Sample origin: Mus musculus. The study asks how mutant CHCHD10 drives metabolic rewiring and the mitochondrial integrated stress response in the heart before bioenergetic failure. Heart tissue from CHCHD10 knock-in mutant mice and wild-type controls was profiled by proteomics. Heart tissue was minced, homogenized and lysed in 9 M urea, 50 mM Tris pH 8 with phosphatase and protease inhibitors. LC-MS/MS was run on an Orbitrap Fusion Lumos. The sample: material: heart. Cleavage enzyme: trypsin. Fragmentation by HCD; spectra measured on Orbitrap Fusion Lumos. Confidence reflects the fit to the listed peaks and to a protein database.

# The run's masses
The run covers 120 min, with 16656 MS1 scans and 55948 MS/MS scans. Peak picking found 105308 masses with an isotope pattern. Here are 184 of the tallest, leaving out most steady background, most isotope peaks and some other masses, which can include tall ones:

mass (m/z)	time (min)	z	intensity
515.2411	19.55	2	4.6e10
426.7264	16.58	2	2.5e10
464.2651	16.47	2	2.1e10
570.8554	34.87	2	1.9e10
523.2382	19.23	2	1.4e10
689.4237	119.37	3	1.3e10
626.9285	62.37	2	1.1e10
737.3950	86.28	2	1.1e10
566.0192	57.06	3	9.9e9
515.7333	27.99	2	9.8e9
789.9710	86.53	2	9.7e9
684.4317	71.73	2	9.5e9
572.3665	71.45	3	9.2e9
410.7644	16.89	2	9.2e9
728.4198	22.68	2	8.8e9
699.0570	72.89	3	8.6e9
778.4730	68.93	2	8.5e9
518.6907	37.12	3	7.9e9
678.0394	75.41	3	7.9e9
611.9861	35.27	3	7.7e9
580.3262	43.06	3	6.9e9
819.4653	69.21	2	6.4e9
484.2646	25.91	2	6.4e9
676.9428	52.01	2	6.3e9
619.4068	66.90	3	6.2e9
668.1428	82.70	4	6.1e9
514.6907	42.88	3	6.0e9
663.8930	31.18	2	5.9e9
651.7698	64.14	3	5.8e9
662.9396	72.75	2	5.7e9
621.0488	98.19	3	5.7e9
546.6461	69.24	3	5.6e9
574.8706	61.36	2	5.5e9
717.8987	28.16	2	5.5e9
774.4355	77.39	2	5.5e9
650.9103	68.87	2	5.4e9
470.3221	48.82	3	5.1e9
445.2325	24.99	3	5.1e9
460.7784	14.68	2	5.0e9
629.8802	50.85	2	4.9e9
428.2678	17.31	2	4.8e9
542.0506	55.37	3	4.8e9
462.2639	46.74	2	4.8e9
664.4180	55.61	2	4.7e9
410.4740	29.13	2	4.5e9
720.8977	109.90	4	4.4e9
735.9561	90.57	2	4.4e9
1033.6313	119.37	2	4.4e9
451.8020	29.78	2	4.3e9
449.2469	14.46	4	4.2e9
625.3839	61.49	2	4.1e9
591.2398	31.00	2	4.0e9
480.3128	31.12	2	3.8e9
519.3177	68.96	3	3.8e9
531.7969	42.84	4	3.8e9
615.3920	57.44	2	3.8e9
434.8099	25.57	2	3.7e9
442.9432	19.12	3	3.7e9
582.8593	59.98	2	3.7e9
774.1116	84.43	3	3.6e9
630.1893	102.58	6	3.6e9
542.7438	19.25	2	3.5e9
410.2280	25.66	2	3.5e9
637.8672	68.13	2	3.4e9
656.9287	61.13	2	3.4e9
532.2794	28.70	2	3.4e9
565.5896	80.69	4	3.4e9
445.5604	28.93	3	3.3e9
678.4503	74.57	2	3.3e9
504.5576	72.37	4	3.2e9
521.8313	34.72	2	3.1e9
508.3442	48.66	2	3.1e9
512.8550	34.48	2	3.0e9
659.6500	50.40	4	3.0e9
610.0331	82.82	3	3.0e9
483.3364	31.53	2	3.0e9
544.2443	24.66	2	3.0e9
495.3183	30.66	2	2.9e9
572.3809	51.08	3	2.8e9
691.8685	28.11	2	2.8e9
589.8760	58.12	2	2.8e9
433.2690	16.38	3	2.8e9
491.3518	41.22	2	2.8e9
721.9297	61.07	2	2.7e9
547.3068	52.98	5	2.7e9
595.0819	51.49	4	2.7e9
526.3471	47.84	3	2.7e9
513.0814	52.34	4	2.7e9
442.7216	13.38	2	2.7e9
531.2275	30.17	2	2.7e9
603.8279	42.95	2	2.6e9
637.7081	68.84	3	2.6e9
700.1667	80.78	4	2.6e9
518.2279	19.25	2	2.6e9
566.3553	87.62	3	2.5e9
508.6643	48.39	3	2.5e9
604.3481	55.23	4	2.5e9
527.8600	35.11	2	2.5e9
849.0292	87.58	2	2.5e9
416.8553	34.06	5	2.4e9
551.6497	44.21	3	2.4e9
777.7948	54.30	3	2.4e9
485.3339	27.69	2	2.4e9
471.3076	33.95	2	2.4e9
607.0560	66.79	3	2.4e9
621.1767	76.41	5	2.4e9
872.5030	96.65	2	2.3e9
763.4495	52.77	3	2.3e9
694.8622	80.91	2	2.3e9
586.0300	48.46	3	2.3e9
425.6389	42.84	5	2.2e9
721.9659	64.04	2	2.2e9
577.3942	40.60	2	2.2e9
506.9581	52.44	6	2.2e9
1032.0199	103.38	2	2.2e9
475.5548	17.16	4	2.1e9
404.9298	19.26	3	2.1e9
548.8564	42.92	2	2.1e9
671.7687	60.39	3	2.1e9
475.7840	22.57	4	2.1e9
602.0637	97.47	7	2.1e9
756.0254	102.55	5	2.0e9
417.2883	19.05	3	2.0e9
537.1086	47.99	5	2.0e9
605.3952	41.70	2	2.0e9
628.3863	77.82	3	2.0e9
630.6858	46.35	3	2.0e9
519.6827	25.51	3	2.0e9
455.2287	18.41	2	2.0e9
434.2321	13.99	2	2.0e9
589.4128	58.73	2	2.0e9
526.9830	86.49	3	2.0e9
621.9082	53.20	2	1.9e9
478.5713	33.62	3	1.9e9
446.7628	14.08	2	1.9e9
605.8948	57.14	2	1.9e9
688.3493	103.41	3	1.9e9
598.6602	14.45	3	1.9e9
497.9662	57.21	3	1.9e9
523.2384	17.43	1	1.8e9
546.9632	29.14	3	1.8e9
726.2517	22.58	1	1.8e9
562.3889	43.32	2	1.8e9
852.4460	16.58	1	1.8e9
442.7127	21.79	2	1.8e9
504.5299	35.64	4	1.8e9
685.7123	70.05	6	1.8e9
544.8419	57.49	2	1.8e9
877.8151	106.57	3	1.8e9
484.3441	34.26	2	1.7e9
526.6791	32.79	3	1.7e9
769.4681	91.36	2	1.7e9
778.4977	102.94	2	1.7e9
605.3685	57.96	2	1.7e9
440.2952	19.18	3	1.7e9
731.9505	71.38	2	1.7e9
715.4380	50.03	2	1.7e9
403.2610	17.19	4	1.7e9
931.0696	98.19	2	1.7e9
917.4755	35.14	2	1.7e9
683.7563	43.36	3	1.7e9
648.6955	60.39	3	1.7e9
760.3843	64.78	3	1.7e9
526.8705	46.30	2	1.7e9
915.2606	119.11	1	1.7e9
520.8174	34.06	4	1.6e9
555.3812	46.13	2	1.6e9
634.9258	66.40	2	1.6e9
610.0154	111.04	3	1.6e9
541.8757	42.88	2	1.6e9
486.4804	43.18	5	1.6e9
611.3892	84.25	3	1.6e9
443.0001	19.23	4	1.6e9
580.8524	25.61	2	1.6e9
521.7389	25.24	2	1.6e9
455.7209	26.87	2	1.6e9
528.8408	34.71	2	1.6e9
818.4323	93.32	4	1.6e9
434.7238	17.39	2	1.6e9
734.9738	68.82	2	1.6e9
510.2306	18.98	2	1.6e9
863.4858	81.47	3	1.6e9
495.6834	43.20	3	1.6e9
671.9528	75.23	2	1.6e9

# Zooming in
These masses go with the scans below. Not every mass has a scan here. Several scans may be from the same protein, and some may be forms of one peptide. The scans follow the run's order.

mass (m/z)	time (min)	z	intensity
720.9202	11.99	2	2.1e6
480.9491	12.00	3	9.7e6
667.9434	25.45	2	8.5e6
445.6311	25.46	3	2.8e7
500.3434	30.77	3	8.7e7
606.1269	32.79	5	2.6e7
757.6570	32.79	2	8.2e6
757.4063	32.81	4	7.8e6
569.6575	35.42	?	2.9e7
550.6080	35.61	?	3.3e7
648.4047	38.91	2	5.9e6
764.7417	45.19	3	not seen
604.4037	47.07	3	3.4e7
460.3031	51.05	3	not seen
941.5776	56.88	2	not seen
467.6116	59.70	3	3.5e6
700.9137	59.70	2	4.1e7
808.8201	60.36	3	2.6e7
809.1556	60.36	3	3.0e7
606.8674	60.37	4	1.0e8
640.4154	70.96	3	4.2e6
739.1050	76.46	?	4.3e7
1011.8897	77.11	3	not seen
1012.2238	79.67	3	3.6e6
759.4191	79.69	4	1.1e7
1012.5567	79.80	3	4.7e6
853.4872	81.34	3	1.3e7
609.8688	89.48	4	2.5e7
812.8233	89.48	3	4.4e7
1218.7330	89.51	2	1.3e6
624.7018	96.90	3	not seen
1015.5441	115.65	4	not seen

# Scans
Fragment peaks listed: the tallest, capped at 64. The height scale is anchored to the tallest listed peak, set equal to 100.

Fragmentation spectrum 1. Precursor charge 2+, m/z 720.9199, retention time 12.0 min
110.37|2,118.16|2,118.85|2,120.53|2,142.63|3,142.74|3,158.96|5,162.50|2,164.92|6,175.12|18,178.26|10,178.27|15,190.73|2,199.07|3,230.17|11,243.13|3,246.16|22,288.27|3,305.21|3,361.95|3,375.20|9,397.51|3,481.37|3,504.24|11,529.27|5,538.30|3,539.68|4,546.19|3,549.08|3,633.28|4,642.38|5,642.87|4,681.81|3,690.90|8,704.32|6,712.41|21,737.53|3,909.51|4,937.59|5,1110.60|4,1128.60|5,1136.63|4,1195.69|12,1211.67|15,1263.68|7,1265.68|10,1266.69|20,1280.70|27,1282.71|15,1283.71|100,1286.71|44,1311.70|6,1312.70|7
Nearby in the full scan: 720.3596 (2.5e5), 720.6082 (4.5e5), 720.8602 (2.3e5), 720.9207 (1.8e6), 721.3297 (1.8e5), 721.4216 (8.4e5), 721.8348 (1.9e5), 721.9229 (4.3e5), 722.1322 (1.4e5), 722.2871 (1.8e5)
Call: (tmtpro)-K(tmtpro)AEEEAR
Posterior probability: 0.99
Other possibilities: nothing close
Protein: Nexilin (Nexn, Q7TPW1)
Labelled peaks:
- 175.12: y1
- 246.16: y2
- 305.21: intact tag
- 375.20: y3
- 504.24: y4
- 633.28: y5
- 704.32: y6
- 712.41: prec-17^2
- 737.53: b1
- 937.59: b3
- 1195.69: b5

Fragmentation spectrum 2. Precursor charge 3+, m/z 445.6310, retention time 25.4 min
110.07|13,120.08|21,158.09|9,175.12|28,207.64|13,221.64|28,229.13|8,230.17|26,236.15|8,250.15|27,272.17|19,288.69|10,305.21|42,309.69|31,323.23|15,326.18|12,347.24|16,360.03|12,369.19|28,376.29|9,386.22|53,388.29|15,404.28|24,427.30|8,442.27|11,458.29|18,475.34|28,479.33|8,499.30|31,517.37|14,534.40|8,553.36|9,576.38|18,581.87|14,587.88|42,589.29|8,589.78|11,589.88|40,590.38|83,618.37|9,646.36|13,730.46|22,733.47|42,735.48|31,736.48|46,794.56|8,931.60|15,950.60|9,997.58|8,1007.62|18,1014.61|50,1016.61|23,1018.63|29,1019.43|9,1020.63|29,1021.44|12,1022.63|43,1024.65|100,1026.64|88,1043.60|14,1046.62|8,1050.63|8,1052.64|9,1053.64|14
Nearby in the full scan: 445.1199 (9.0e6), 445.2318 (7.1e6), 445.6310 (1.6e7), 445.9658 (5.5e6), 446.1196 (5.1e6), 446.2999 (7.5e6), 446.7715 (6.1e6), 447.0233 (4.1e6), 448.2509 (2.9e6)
Call: (tmtpro)-VLK(tmtpro)PGGR
Posterior probability: 0.90
Other possibilities: nothing close
Protein: 2-methoxy-6-polyprenyl-1,4-benzoquinol methylase, mitochondrial (Coq5, Q9CXI0)
Labelled peaks:
- 158.09: y1-17
- 175.12: y1
- 305.21: intact tag
- 369.19: y4-17
- 376.29: a1
- 386.22: y4
- 404.28: b1
- 475.34: b3^2
- 517.37: b2
- 931.60: y6

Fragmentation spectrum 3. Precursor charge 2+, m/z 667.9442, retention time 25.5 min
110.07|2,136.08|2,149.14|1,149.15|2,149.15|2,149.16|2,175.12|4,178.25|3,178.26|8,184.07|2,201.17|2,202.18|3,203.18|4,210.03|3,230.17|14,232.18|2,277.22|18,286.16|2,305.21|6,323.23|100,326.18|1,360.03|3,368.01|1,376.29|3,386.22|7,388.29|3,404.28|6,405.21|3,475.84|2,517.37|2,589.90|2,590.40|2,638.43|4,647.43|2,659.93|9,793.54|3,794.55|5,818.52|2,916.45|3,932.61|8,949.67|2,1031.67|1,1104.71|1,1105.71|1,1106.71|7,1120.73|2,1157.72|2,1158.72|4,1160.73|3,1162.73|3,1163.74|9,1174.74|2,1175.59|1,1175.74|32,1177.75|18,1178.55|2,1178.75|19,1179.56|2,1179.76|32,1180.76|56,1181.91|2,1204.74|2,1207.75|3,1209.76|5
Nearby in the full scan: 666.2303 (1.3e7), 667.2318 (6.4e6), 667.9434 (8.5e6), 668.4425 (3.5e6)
Same neutral mass as scan 2, in a different charge state and at about the same time. The peaks in common include that scan's b1, b2, y1 and y4.
Call: (tmtpro)-VLK(tmtpro)PGGR
Posterior probability: 0.90
Other possibilities: nothing close
Protein: 2-methoxy-6-polyprenyl-1,4-benzoquinol methylase, mitochondrial (Coq5, Q9CXI0)
Labelled peaks:
- 175.12: y1
- 305.21: intact tag
- 376.29: a1
- 386.22: y4
- 404.28: b1
- 517.37: b2
- 818.52: y5
- 949.67: b3

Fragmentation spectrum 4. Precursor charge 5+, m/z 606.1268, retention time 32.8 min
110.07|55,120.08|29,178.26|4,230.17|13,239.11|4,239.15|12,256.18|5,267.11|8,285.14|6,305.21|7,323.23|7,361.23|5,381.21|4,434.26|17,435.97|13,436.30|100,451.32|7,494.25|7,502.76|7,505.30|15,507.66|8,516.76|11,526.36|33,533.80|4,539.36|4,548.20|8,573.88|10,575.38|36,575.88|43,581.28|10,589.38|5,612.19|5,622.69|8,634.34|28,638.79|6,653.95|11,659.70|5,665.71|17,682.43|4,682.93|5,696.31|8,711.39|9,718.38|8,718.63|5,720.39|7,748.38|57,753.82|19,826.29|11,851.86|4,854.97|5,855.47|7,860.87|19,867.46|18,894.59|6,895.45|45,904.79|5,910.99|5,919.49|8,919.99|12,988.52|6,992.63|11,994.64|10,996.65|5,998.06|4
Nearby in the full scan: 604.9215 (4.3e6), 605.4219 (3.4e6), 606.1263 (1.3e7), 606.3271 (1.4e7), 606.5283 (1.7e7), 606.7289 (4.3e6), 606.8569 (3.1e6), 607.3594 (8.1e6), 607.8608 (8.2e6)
Call: (tmtpro)-EAENFHEDDDVDVRPAK(tmtpro)K(tmtpro)
Posterior probability: 0.99
Other possibilities: nothing close
Protein: Nexilin (Nexn, Q7TPW1)
Labelled peaks:
- 110.07: H immonium
- 120.08: F immonium
- 239.11: int. HE-28
- 256.18: int. VR
- 267.11: int. HE
- 285.14: int. FH
- 305.21: intact tag
- 434.26: b1
- 436.30: y6^3
- 451.32: y1
- 505.30: b2
- 507.66: y8^3
- 516.76: b6^2
- 526.36: y4^2
- 581.28: b7^2
- 622.69: y11^3
- 634.34: b3
- 638.79: b8^2
- 653.95: y6^2
- 665.71: y12^3
- 696.31: b9^2
- 711.39: y13^3
- 720.39: a4
- 748.38: b4
- 753.82: b10^2
- 851.86: b12-18^2
- 860.87: b12^2
- 867.46: a5
- 895.45: b5
- 998.06: y12^2

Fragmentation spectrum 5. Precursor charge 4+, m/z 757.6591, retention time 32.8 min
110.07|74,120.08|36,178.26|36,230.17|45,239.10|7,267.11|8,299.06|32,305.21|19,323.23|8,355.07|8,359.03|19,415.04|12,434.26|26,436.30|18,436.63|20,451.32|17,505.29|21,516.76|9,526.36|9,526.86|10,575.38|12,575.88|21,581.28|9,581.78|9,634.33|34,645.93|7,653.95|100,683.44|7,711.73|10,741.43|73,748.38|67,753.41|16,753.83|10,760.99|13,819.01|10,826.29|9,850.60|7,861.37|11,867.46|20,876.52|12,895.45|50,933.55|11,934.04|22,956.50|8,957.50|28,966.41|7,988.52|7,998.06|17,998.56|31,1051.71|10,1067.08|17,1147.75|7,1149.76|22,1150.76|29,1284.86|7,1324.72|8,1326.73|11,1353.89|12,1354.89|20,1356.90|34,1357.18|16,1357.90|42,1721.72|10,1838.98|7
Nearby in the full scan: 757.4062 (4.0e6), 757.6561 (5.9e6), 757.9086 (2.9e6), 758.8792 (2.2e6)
Call: (tmtpro)-EAENFHEDDDVDVRPAK(tmtpro)K(tmtpro) via the M+1 peak
Posterior probability: 0.99
Other possibilities: nothing close
Protein: Nexilin (Nexn, Q7TPW1)
Labelled peaks:
- 110.07: H immonium
- 120.08: F immonium
- 267.11: int. HE
- 305.21: intact tag
- 434.26: b1
- 436.30: y6^3
- 436.63: y6^3 13C
- 451.32: y1
- 505.29: b2
- 516.76: b6^2
- 526.36: y4^2
- 526.86: y4^2 13C
- 581.28: b7^2
- 581.78: b7^2 13C
- 634.33: b3
- 653.95: y6^2
- 748.38: b4
- 753.83: b10^2
- 760.99: y8^2
- 867.46: a5
- 895.45: b5
- 998.06: y12^2
- 998.56: y12^2 13C
- 1051.71: y4

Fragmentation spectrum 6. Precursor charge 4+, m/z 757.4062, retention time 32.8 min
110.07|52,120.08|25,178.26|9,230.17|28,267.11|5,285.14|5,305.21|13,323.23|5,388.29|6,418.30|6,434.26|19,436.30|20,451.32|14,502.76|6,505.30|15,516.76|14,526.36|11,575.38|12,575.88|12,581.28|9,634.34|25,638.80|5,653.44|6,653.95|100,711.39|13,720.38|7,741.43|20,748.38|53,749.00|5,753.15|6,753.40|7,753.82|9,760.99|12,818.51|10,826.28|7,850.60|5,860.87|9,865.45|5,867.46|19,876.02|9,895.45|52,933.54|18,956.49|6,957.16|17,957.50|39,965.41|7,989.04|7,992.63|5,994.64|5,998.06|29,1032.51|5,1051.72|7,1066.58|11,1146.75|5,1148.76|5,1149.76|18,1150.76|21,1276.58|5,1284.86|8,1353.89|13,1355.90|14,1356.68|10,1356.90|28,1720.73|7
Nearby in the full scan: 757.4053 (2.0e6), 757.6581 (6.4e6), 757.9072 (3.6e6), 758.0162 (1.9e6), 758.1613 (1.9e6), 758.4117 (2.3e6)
The same neutral mass as scan 4, at another charge and at about the same time. The peaks in common include scan 4's b10^2, b12^2, y1, y4^2, y6^2, y6^3, y12^2 and y13^3.
Call: (tmtpro)-EAENFHEDDDVDVRPAK(tmtpro)K(tmtpro)
Posterior probability: 0.99
Other possibilities: nothing close
Protein: Nexilin (Nexn, Q7TPW1)
Labelled peaks:
- 110.07: H immonium
- 120.08: F immonium
- 267.11: int. HE
- 285.14: int. FH
- 305.21: intact tag
- 434.26: b1
- 436.30: y6^3
- 451.32: y1
- 505.30: b2
- 516.76: b6^2
- 526.36: y4^2
- 581.28: b7^2
- 634.34: b3
- 638.80: b8^2
- 653.95: y6^2
- 711.39: y13^3
- 720.38: a4
- 748.38: b4
- 753.15: prec-17^4
- 753.40: prec-17^4 13C
- 753.82: b10^2
- 760.99: y8^2
- 818.51: y9^2
- 860.87: b12^2
- 867.46: a5
- 876.02: y10^2
- 895.45: b5
- 933.54: y11^2
- 998.06: y12^2
- 1032.51: b6
- 1051.72: y4
- 1066.58: y13^2
- 1276.58: b8
- 1720.73: b12

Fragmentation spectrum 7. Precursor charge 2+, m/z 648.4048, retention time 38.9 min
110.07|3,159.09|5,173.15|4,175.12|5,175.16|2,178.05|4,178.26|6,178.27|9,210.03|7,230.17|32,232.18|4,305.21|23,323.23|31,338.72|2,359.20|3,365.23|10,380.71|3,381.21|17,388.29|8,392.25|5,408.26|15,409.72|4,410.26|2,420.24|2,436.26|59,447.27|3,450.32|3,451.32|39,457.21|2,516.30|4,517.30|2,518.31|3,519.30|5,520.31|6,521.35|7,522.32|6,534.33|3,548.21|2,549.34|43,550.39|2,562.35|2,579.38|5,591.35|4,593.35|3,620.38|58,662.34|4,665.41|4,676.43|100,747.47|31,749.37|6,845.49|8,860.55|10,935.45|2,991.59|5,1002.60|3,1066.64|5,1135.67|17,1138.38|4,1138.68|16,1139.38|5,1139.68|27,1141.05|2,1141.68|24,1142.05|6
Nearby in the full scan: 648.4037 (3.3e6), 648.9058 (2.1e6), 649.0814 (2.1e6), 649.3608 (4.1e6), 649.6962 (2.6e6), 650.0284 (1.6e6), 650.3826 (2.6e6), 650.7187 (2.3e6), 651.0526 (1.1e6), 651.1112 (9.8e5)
Call: no reliable match

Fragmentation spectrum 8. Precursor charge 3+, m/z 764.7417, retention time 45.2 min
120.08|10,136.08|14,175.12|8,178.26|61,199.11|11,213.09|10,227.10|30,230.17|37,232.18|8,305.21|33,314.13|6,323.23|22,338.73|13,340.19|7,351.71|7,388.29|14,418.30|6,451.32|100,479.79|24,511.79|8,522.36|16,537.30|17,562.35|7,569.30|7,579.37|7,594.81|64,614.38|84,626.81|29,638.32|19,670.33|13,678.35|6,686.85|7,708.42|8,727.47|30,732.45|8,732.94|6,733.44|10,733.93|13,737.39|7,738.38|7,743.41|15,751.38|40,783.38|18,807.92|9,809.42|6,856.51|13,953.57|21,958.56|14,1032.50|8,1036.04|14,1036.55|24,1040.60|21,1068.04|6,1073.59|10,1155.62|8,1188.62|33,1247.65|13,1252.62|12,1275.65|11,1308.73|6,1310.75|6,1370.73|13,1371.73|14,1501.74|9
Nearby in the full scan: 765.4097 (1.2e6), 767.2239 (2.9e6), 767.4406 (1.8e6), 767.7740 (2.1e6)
Call: (tmtpro)-RSM(ox)VLDDDSPEIYK(tmtpro)
Posterior probability: 0.99
Other possibilities: nothing close
Protein: Nexilin (Nexn, Q7TPW1)
Labelled peaks:
- 136.08: Y immonium
- 305.21: intact tag
- 314.13: int. SPE
- 340.19: int. PEI
- 451.32: y1
- 511.79: b6^2
- 569.30: b7^2
- 614.38: y2
- 626.81: b8^2
- 670.33: b9^2
- 678.35: b3-17
- 727.47: y3
- 743.41: prec-64^3
- 783.38: b11^2
- 856.51: y4
- 953.57: y5
- 958.56: b6-64
- 1040.60: y6
- 1073.59: b7-64
- 1155.62: y7
- 1188.62: b8-64
- 1252.62: b8
- 1275.65: b9-64

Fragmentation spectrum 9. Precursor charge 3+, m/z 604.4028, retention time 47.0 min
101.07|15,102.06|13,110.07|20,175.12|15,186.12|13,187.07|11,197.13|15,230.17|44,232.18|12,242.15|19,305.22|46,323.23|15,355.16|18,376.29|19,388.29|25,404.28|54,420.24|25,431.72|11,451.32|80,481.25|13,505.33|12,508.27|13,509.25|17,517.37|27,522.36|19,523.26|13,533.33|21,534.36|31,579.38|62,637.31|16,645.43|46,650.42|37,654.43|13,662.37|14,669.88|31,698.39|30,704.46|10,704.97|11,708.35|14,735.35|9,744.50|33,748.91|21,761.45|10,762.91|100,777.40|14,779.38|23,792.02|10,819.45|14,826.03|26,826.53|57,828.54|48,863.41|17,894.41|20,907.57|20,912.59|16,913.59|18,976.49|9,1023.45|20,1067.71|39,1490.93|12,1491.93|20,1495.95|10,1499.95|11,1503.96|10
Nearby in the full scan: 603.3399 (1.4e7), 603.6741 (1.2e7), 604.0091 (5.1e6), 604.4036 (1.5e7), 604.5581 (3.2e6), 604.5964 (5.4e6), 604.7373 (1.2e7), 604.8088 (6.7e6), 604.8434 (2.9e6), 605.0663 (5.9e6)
Call: (tmtpro)-VIQVPSK(tmtpro)K(tmtpro)
Posterior probability: 0.98
Other possibilities: nothing close
Protein: Methanethiol oxidase (Selenbp1, P17563) (or a close relative)
Labelled peaks:
- 101.07: Q immonium
- 305.22: intact tag
- 376.29: a1
- 404.28: b1
- 451.32: y1
- 517.37: b2
- 534.36: y4^2
- 645.43: b3
- 704.46: y7^2
- 704.97: y7^2 13C
- 744.50: b4
- 1067.71: y4

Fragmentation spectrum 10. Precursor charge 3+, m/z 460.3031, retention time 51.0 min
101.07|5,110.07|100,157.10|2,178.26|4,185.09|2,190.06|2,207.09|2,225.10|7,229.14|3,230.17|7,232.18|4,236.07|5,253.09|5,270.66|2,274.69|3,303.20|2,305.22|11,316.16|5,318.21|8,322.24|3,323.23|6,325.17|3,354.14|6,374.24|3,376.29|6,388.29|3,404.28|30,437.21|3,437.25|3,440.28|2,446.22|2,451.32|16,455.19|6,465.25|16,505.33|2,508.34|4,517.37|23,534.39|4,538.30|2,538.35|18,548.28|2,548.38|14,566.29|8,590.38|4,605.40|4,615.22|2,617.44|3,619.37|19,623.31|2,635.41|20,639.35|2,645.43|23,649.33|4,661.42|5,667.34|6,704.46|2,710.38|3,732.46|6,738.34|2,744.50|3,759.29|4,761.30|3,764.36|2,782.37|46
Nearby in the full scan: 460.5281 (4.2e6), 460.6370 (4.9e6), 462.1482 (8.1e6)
Relative to scan 9, the neutral mass is about 432.30 Da lighter. Shared peaks include that scan's b1, b2, b3, b4 and y1. Moved by the same mass, divided by the ion's charge: that scan's y4 to 635.41 (y3 here), y4^2 to 318.21 (y3^2 here).
Call: (tmtpro)-VIQVPSK(tmtpro)
Posterior probability: 0.98
Other possibilities: nothing close
Protein: Methanethiol oxidase (Selenbp1, P17563) (or a close relative)
Labelled peaks:
- 101.07: Q immonium
- 305.22: intact tag
- 318.21: y3^2
- 376.29: a1
- 404.28: b1
- 451.32: y1
- 517.37: b2
- 538.35: y2
- 635.41: y3
- 645.43: b3
- 744.50: b4

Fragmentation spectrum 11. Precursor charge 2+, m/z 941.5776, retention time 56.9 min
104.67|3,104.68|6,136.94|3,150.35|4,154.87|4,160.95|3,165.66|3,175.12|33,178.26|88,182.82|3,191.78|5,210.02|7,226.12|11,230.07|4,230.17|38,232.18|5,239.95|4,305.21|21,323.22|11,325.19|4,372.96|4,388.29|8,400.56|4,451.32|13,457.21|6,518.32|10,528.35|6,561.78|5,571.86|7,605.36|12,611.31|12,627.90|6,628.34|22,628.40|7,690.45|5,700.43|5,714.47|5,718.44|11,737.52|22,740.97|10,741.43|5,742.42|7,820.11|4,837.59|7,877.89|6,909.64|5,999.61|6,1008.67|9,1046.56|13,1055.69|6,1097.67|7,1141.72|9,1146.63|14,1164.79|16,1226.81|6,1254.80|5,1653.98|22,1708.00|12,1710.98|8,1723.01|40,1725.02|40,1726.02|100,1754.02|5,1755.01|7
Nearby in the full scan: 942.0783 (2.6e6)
Call: (tmtpro)-K(tmtpro)VFASLPQVER
Posterior probability: 0.98
Other possibilities: nothing close
Protein: WD repeat-containing protein 1 (Wdr1, O88342)
Labelled peaks:
- 175.12: y1
- 305.21: intact tag
- 611.31: y5-17
- 627.90: b6^2
- 628.34: y5
- 628.40: b6^2 13C
- 737.52: b1
- 741.43: y6
- 1046.56: y9
- 1141.72: b5
- 1226.81: a6
- 1254.80: b6
- 1708.00: b10

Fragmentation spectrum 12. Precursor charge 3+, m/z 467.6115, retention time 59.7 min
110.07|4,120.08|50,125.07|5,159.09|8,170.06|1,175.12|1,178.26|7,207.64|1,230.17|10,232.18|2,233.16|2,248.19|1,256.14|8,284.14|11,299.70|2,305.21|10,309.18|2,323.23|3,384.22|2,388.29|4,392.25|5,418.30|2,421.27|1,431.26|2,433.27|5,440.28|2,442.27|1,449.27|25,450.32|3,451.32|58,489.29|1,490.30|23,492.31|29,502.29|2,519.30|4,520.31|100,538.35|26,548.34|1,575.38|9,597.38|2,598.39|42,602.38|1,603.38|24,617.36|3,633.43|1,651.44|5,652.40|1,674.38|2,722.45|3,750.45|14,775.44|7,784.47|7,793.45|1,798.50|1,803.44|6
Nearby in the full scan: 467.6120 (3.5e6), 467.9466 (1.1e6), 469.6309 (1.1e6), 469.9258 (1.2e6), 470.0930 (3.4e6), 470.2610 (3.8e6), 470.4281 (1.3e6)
Call: (tmtpro)-SGAPWFK(tmtpro)
Posterior probability: 0.99
Other possibilities: nothing close
Protein: Nexilin (Nexn, Q7TPW1)
Labelled peaks:
- 120.08: F immonium
- 159.09: W immonium
- 256.14: int. PW-28
- 284.14: int. PW
- 299.70: y2^2
- 305.21: intact tag
- 384.22: y3-17^2
- 392.25: b1
- 421.27: a2
- 431.26: b2-18
- 449.27: b2
- 451.32: y1
- 492.31: a3
- 502.29: b3-18
- 520.31: b3
- 598.39: y2
- 617.36: b4
- 775.44: a5
- 784.47: y3
- 803.44: b5

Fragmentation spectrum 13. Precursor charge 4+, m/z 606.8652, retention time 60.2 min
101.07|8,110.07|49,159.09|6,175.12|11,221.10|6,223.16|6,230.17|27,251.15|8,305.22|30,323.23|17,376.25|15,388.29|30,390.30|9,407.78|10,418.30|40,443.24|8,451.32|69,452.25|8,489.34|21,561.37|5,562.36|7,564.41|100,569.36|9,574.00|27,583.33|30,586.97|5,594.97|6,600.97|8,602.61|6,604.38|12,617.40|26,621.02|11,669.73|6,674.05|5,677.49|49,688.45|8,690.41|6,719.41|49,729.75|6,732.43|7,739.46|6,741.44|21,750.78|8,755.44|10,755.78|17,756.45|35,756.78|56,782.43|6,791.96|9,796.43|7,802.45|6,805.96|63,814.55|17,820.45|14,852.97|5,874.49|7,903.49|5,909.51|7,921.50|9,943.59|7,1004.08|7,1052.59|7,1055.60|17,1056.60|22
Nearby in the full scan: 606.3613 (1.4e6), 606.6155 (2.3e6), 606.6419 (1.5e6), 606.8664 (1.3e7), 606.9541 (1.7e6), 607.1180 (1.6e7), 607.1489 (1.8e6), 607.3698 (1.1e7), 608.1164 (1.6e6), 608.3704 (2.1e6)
Call: (tmtpro)-IWDTTQK(tmtpro)EHLLK(tmtpro)
Posterior probability: 0.99
Other possibilities: nothing close
Protein: WD repeat-containing protein 1 (Wdr1, O88342)
Labelled peaks:
- 101.07: Q immonium
- 110.07: H immonium
- 159.09: W immonium
- 223.16: int. HL-28
- 251.15: int. HL
- 305.22: intact tag
- 390.30: a1
- 407.78: y4^2
- 418.30: b1
- 451.32: y1
- 561.37: int. QK(tmtpro)
- 562.36: int. K(tmtpro)E
- 564.41: y2
- 569.36: y9^3
- 583.33: b9^3
- 602.61: prec-17^4
- 604.38: b2
- 621.02: b10^3
- 669.73: y11^3
- 677.49: y3
- 688.45: y6^2
- 690.41: int. QK(tmtpro)E
- 719.41: b3
- 732.43: b7-18^2
- 741.44: b7^2
- 805.96: b8^2
- 814.55: y4
- 820.45: b4
- 874.49: b9^2
- 903.49: b5-18
- 921.50: b5
- 943.59: y5
- 1004.08: y11^2

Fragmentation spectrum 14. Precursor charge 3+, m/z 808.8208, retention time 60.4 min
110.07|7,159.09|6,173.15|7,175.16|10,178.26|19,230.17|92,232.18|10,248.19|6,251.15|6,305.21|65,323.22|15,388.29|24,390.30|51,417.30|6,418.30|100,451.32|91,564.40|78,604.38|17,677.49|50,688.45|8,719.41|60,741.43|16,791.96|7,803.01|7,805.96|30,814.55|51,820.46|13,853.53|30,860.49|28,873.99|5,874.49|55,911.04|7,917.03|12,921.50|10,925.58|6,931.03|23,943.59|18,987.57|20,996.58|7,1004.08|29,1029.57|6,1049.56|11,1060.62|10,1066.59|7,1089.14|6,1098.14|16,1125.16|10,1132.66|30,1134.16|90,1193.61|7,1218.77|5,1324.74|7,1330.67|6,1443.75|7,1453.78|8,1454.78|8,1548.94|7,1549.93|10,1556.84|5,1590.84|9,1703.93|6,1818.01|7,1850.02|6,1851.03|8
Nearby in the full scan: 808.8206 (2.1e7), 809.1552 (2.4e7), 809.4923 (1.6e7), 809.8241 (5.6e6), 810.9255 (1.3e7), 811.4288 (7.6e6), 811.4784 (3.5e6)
Same neutral mass as scan 13, in a different charge state and at about the same time. Recurring here: scan 13's b9^2, y1, y2, y3, y4, y5, y6^2 and y11^2.
Call: (tmtpro)-IWDTTQK(tmtpro)EHLLK(tmtpro)
Posterior probability: 0.99
Other possibilities: nothing close
Protein: WD repeat-containing protein 1 (Wdr1, O88342)
Labelled peaks:
- 110.07: H immonium
- 159.09: W immonium
- 251.15: int. HL
- 305.21: intact tag
- 390.30: a1
- 418.30: b1
- 451.32: y1
- 564.40: y2
- 604.38: b2
- 677.49: y3
- 688.45: y6^2
- 719.41: b3
- 741.43: b7^2
- 803.01: y8^2
- 805.96: b8^2
- 814.55: y4
- 820.46: b4
- 853.53: y9^2
- 874.49: b9^2
- 911.04: y10^2
- 921.50: b5
- 925.58: y5-18
- 931.03: b10^2
- 943.59: y5
- 987.57: b11^2
- 1004.08: y11^2
- 1049.56: b6

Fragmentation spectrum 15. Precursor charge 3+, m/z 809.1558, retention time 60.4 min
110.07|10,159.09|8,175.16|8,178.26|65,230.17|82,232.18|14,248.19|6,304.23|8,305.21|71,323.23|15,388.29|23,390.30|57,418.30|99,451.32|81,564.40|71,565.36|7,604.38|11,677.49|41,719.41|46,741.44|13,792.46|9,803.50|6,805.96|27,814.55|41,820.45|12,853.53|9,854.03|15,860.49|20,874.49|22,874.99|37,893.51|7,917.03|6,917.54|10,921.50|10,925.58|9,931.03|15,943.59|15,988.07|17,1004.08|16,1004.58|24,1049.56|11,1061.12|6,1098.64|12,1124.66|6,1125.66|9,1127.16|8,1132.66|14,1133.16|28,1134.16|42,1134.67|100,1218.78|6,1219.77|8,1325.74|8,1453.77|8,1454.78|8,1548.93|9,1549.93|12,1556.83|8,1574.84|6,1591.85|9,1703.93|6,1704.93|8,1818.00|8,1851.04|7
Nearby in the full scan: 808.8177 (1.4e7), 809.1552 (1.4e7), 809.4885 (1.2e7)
Call: (tmtpro)-IWDTTQK(tmtpro)EHLLK(tmtpro) via the M+1 peak
Posterior probability: 0.99
Other possibilities: nothing close
Protein: WD repeat-containing protein 1 (Wdr1, O88342)
Labelled peaks:
- 110.07: H immonium
- 159.09: W immonium
- 305.21: intact tag
- 390.30: a1
- 418.30: b1
- 451.32: y1
- 564.40: y2
- 604.38: b2
- 677.49: y3
- 719.41: b3
- 741.44: b7^2
- 792.46: a4
- 805.96: b8^2
- 814.55: y4
- 820.45: b4
- 853.53: y9^2
- 854.03: y9^2 13C
- 874.49: b9^2
- 874.99: b9^2 13C
- 921.50: b5
- 925.58: y5-18
- 931.03: b10^2
- 943.59: y5
- 1004.08: y11^2
- 1004.58: y11^2 13C
- 1049.56: b6

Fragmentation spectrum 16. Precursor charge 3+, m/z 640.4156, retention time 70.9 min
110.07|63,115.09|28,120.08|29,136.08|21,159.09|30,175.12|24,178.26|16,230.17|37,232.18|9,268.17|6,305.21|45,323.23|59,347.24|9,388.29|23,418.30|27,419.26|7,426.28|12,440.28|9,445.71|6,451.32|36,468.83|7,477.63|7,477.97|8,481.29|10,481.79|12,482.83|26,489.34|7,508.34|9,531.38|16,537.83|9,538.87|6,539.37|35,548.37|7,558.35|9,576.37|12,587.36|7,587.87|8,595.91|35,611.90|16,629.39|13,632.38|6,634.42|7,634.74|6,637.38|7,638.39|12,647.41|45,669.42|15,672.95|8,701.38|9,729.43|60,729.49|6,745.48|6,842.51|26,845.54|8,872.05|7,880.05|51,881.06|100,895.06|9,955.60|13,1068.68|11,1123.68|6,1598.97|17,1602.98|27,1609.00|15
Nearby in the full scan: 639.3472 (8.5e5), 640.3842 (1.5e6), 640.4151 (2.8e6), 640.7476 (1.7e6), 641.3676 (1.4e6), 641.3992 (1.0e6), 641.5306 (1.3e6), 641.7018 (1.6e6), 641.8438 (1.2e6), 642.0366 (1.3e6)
Call: (tmtpro)-NK(tmtpro)LILPGLISSR
Posterior probability: 0.99
Other possibilities: nothing close
Protein: Methanethiol oxidase (Selenbp1, P17563) (or a close relative)
Labelled peaks:
- 175.12: y1
- 268.17: int. LPG
- 305.21: intact tag
- 419.26: b1
- 426.28: b2^2
- 482.83: b3^2
- 539.37: b4^2
- 595.91: b5^2
- 632.38: y6
- 634.74: prec-17^3
- 672.95: b7^2
- 729.43: y7
- 729.49: b8^2
- 842.51: y8
- 955.60: y9
- 1068.68: y10

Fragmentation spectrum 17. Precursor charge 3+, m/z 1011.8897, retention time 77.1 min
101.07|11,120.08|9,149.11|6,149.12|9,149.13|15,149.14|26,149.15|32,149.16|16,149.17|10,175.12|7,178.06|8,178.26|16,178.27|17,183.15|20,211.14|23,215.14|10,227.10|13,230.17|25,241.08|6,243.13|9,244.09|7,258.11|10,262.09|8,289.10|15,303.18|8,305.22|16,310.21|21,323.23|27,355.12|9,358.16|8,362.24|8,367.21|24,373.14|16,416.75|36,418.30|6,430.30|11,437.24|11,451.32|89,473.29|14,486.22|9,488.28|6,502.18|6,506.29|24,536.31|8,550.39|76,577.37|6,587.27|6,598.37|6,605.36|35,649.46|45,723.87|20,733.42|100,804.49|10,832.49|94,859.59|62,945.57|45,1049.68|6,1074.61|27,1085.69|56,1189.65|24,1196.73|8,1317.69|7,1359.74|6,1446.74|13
Call: (tmtpro)-GGSVQVLEDQELTC(cam)QPEPLVVK(tmtpro)
Posterior probability: 0.99
Other possibilities: nothing close
Protein: Methanethiol oxidase (Selenbp1, P17563) (or a close relative)
Labelled peaks:
- 101.07: Q immonium
- 183.15: int. PL-28
- 211.14: int. PL
- 215.14: int. LT
- 227.10: int. PE
- 243.13: int. LE
- 244.09: int. DQ
- 258.11: int. QE
- 262.09: int. TC(cam)
- 289.10: int. C(cam)Q
- 305.22: intact tag
- 310.21: int. PLV
- 355.12: int. EDQ-18
- 358.16: int. LED
- 362.24: b1
- 373.14: int. EDQ
- 430.30: y5^2
- 437.24: int. PEPL
- 451.32: y1
- 486.22: int. LEDQ
- 488.28: b3-18
- 502.18: int. EDQE
- 506.29: b3
- 536.31: int. PEPLV
- 550.39: y2
- 577.37: a4
- 598.37: y8-18^2
- 605.36: b4
- 649.46: y3
- 733.42: b5
- 804.49: a6
- 832.49: b6
- 859.59: y5
- 945.57: b7
- 1074.61: b8
- 1085.69: y7
- 1189.65: b9
- 1196.73: y8-17
- 1317.69: b10
- 1446.74: b11

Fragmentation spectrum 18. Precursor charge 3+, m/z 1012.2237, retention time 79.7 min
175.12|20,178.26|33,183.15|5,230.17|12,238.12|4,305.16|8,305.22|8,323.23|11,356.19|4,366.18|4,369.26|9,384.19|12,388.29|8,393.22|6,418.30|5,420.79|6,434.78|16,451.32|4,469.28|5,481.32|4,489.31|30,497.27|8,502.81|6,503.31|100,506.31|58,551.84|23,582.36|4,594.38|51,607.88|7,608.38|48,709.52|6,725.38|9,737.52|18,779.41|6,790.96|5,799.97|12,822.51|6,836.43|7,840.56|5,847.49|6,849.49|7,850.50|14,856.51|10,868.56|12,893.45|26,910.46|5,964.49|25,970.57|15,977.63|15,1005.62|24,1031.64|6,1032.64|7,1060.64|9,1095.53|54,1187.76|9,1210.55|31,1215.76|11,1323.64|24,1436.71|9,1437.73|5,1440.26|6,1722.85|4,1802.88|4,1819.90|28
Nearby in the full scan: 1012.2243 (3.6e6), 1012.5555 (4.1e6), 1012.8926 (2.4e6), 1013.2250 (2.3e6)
Call: (tmtpro)-K(tmtpro)MHPLPGTQLLDMAGGTGDIAFR
Posterior probability: 0.99
Other possibilities: nothing close
Protein: 2-methoxy-6-polyprenyl-1,4-benzoquinol methylase, mitochondrial (Coq5, Q9CXI0)
Labelled peaks:
- 175.12: y1
- 305.16: y2-17
- 305.22: intact tag
- 369.26: b1^2
- 384.19: int. PGTQ
- 393.22: y3
- 434.78: b2^2
- 497.27: int. PGTQL
- 503.31: b3^2
- 506.31: y4
- 551.84: b4^2
- 608.38: b5^2
- 709.52: a1
- 737.52: b1
- 779.41: y7
- 790.96: b9-18^2
- 799.97: b9^2
- 836.43: y8
- 840.56: a2
- 856.51: b10^2
- 868.56: b2
- 893.45: y9
- 910.46: y18^2
- 964.49: y10
- 970.57: b12^2
- 977.63: a3
- 1005.62: b3
- 1095.53: y11
- 1187.76: a5
- 1210.55: y12
- 1215.76: b5
- 1323.64: y13
- 1436.71: y14
- 1722.85: y17
- 1802.88: y18-17
- 1819.90: y18

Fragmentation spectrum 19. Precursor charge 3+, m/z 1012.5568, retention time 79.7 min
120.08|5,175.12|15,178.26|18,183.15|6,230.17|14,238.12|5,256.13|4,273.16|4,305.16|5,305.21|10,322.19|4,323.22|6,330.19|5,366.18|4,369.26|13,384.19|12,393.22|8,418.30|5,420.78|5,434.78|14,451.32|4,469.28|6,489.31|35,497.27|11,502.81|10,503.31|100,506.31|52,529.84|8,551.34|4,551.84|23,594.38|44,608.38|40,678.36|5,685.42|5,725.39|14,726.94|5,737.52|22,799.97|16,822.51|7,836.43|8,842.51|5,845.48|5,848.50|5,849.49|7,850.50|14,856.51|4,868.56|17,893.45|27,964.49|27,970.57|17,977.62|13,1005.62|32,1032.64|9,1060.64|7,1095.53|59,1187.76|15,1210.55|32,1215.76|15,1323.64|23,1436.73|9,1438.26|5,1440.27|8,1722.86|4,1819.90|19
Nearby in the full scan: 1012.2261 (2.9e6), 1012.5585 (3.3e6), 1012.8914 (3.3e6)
Call: (tmtpro)-K(tmtpro)MHPLPGTQLLDMAGGTGDIAFR via the M+1 peak
Posterior probability: 0.99
Other possibilities: nothing close
Protein: 2-methoxy-6-polyprenyl-1,4-benzoquinol methylase, mitochondrial (Coq5, Q9CXI0)
Labelled peaks:
- 120.08: F immonium
- 175.12: y1
- 238.12: int. PGT-18
- 256.13: int. PGT
- 305.16: y2-17
- 305.21: intact tag
- 322.19: y2
- 369.26: b1^2
- 384.19: int. PGTQ
- 393.22: y3
- 434.78: b2^2
- 497.27: int. PGTQL
- 503.31: b3^2
- 506.31: y4
- 551.84: b4^2
- 608.38: b5^2
- 678.36: y6
- 685.42: b7^2
- 726.94: b8-18^2
- 737.52: b1
- 799.97: b9^2
- 836.43: y8
- 856.51: b10^2
- 868.56: b2
- 893.45: y9
- 964.49: y10
- 970.57: b12^2
- 977.62: a3
- 1005.62: b3
- 1095.53: y11
- 1187.76: a5
- 1210.55: y12
- 1215.76: b5
- 1323.64: y13
- 1436.73: y14
- 1722.86: y17
- 1819.90: y18

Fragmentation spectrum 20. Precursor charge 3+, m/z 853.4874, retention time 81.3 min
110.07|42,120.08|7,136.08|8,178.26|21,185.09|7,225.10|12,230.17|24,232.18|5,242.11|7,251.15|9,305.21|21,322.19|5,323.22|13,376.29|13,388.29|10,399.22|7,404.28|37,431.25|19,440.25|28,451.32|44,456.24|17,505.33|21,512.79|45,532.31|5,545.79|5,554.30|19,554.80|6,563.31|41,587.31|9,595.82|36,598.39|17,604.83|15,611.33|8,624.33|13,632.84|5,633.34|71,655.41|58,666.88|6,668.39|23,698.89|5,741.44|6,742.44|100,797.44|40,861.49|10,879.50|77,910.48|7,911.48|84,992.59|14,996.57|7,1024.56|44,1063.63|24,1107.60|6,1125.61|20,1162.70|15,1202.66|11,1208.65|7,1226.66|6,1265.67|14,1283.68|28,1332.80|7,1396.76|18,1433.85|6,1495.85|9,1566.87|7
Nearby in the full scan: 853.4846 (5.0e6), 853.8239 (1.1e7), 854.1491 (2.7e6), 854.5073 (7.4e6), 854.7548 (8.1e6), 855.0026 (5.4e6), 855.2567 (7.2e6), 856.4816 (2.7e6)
Call: (tmtpro)-VTYENLTTGIVAIHSGFK(tmtpro)
Posterior probability: 0.99
Other possibilities: nothing close
Protein: 2-methoxy-6-polyprenyl-1,4-benzoquinol methylase, mitochondrial (Coq5, Q9CXI0)
Labelled peaks:
- 110.07: H immonium
- 120.08: F immonium
- 136.08: Y immonium
- 225.10: int. HS
- 251.15: int. IH
- 305.21: intact tag
- 322.19: int. AIH
- 376.29: a1
- 404.28: b1
- 431.25: y5-18^2
- 440.25: y5^2
- 451.32: y1
- 505.33: b2
- 532.31: y7^2
- 598.39: y2
- 655.41: y3
- 668.39: b3
- 742.44: y4
- 797.44: b4
- 861.49: y5-18
- 879.50: y5
- 911.48: b5
- 992.59: y6
- 996.57: a6
- 1024.56: b6
- 1063.63: y7
- 1107.60: b7-18
- 1125.61: b7
- 1162.70: y8
- 1208.65: b8-18
- 1226.66: b8
- 1265.67: b9-18
- 1283.68: b9
- 1332.80: y10
- 1396.76: b10
- 1433.85: y11
- 1495.85: b11
- 1566.87: b12

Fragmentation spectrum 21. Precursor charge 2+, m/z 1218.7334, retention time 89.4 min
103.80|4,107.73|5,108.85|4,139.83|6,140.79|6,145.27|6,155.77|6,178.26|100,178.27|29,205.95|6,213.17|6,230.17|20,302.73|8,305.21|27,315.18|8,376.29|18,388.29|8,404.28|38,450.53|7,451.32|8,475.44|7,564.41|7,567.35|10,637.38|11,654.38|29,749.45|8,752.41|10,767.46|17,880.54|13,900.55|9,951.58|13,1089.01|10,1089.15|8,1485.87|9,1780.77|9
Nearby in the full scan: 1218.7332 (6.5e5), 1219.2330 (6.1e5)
Call: (tmtpro)-VYSILASTLK(tmtpro)DEGK(tmtpro)
Posterior probability: 0.99
Other possibilities: nothing close
Protein: WD repeat-containing protein 1 (Wdr1, O88342)
Labelled peaks:
- 305.21: intact tag
- 376.29: a1
- 404.28: b1
- 451.32: y1
- 567.35: b2
- 637.38: y3
- 654.38: b3
- 749.45: b4-18
- 752.41: y4
- 767.46: b4
- 880.54: b5
- 900.55: b11^2
- 951.58: b6
- 1485.87: y8

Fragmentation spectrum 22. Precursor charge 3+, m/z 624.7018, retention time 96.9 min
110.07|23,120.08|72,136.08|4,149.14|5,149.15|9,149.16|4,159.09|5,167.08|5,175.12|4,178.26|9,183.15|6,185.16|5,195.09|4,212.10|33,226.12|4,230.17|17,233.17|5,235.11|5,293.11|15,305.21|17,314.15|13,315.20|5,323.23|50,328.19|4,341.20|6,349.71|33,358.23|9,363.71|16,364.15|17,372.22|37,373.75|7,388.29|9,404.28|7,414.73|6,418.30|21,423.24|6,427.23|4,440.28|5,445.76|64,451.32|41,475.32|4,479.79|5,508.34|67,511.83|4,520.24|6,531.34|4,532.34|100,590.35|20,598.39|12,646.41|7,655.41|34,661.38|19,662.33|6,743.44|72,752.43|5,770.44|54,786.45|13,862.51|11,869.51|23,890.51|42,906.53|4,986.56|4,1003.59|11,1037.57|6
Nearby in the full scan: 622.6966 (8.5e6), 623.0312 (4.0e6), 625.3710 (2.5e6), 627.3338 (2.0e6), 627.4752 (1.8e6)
Call: (tmtpro)-LNPNFLVDFGK(tmtpro)
Posterior probability: 0.99
Other possibilities: nothing close
Protein: Methanethiol oxidase (Selenbp1, P17563) (or a close relative)
Labelled peaks:
- 120.08: F immonium
- 212.10: int. NP
- 305.21: intact tag
- 328.19: int. LVD
- 418.30: b1
- 451.32: y1
- 508.34: y2
- 532.34: b2
- 655.41: y3
- 743.44: b4
- 752.43: y4-18
- 770.44: y4
- 862.51: a5
- 869.51: y5
- 890.51: b5
- 986.56: b6-17
- 1003.59: b6

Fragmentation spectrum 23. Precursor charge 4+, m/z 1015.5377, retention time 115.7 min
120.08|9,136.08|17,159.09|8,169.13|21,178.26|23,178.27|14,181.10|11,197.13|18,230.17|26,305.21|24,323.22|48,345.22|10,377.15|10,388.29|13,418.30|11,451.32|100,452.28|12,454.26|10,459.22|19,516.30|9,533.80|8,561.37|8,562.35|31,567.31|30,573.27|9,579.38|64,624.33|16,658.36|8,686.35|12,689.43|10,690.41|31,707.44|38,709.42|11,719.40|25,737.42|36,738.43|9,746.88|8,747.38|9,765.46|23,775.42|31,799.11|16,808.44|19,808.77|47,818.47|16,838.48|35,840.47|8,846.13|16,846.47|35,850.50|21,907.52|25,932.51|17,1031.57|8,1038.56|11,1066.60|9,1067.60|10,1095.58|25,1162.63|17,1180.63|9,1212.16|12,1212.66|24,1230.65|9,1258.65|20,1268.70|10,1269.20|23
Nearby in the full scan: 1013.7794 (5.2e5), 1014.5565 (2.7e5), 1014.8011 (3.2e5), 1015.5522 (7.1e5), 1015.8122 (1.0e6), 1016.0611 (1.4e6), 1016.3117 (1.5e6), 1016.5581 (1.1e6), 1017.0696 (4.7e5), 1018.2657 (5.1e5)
Call: (tmtpro)-IWDVNVNSVVSTFPM(ox)GSNVLDQQLGC(cam)LWQK(tmtpro)
Posterior probability: 0.90
Other possibilities: nothing close
Protein: WD repeat-containing protein 1 (Wdr1, O88342)
Labelled peaks:
- 120.08: F immonium
- 159.09: W immonium
- 305.21: intact tag
- 418.30: b1
- 451.32: y1
- 561.37: y2-18
- 562.35: y2-17
- 579.38: y2
- 719.40: b3
- 765.46: y3
- 818.47: b4
- 932.51: b5
- 1031.57: b6
- 1038.56: y5
- 1095.58: y6

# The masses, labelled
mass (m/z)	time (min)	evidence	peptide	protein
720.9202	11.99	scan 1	(tmtpro)-K(tmtpro)AEEEAR	Nexn
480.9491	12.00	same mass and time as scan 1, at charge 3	(tmtpro)-K(tmtpro)AEEEAR	Nexn
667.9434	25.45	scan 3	(tmtpro)-VLK(tmtpro)PGGR	Coq5
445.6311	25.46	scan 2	(tmtpro)-VLK(tmtpro)PGGR	Coq5
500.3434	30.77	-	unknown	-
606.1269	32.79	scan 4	(tmtpro)-EAENFHEDDDVDVRPAK(tmtpro)K(tmtpro)	Nexn
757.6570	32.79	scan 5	(tmtpro)-EAENFHEDDDVDVRPAK(tmtpro)K(tmtpro) via the M+1 peak	Nexn
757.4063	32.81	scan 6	(tmtpro)-EAENFHEDDDVDVRPAK(tmtpro)K(tmtpro)	Nexn
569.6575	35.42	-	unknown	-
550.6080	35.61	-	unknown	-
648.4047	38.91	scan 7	unknown	-
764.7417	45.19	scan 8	(tmtpro)-RSM(ox)VLDDDSPEIYK(tmtpro)	Nexn
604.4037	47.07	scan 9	(tmtpro)-VIQVPSK(tmtpro)K(tmtpro)	Selenbp1 (or a close relative)
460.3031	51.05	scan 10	(tmtpro)-VIQVPSK(tmtpro)	Selenbp1 (or a close relative)
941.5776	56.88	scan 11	(tmtpro)-K(tmtpro)VFASLPQVER	Wdr1
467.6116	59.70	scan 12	(tmtpro)-SGAPWFK(tmtpro)	Nexn
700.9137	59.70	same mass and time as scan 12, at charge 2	(tmtpro)-SGAPWFK(tmtpro)	Nexn
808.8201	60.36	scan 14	(tmtpro)-IWDTTQK(tmtpro)EHLLK(tmtpro)	Wdr1
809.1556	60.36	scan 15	(tmtpro)-IWDTTQK(tmtpro)EHLLK(tmtpro) via the M+1 peak	Wdr1
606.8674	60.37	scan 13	(tmtpro)-IWDTTQK(tmtpro)EHLLK(tmtpro)	Wdr1
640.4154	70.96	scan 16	(tmtpro)-NK(tmtpro)LILPGLISSR	Selenbp1 (or a close relative)
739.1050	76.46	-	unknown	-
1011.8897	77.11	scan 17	(tmtpro)-GGSVQVLEDQELTC(cam)QPEPLVVK(tmtpro)	Selenbp1 (or a close relative)
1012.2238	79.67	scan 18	(tmtpro)-K(tmtpro)MHPLPGTQLLDMAGGTGDIAFR	Coq5
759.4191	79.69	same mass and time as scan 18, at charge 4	(tmtpro)-K(tmtpro)MHPLPGTQLLDMAGGTGDIAFR	Coq5
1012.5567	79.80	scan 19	(tmtpro)-K(tmtpro)MHPLPGTQLLDMAGGTGDIAFR via the M+1 peak	Coq5
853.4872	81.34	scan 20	(tmtpro)-VTYENLTTGIVAIHSGFK(tmtpro)	Coq5
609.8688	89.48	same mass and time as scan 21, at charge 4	(tmtpro)-VYSILASTLK(tmtpro)DEGK(tmtpro)	Wdr1
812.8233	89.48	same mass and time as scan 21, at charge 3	(tmtpro)-VYSILASTLK(tmtpro)DEGK(tmtpro)	Wdr1
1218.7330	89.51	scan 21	(tmtpro)-VYSILASTLK(tmtpro)DEGK(tmtpro)	Wdr1
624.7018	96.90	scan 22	(tmtpro)-LNPNFLVDFGK(tmtpro)	Selenbp1 (or a close relative)
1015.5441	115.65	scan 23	(tmtpro)-IWDVNVNSVVSTFPM(ox)GSNVLDQQLGC(cam)LWQK(tmtpro)	Wdr1

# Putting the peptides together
- Scans 1, 4, 5, 6, 8 and 12: 4 peptides of Nexilin (Nexn, Q7TPW1). These scans cover residues 259-265, 280-293, 416-433 and 510-516 of its 607 residues.
- Scans 2, 3, 18, 19 and 20: 3 peptides of 2-methoxy-6-polyprenyl-1,4-benzoquinol methylase, mitochondrial (Coq5, Q9CXI0). These scans cover residues 101-123, 235-241 and 309-326 of its 327 residues.
- Scans 9, 10, 16, 17 and 22: 5 peptides of Methanethiol oxidase (Selenbp1, P17563). These scans cover residues 92-103, 290-297, 358-379 and 438-448 of its 472 residues. Each could also come from a close relative.
- Scans 11, 13, 14, 15, 21 and 23: 4 peptides of WD repeat-containing protein 1 (Wdr1, O88342). These scans cover residues 7-17, 84-95, 260-289 and 471-484 of its 606 residues.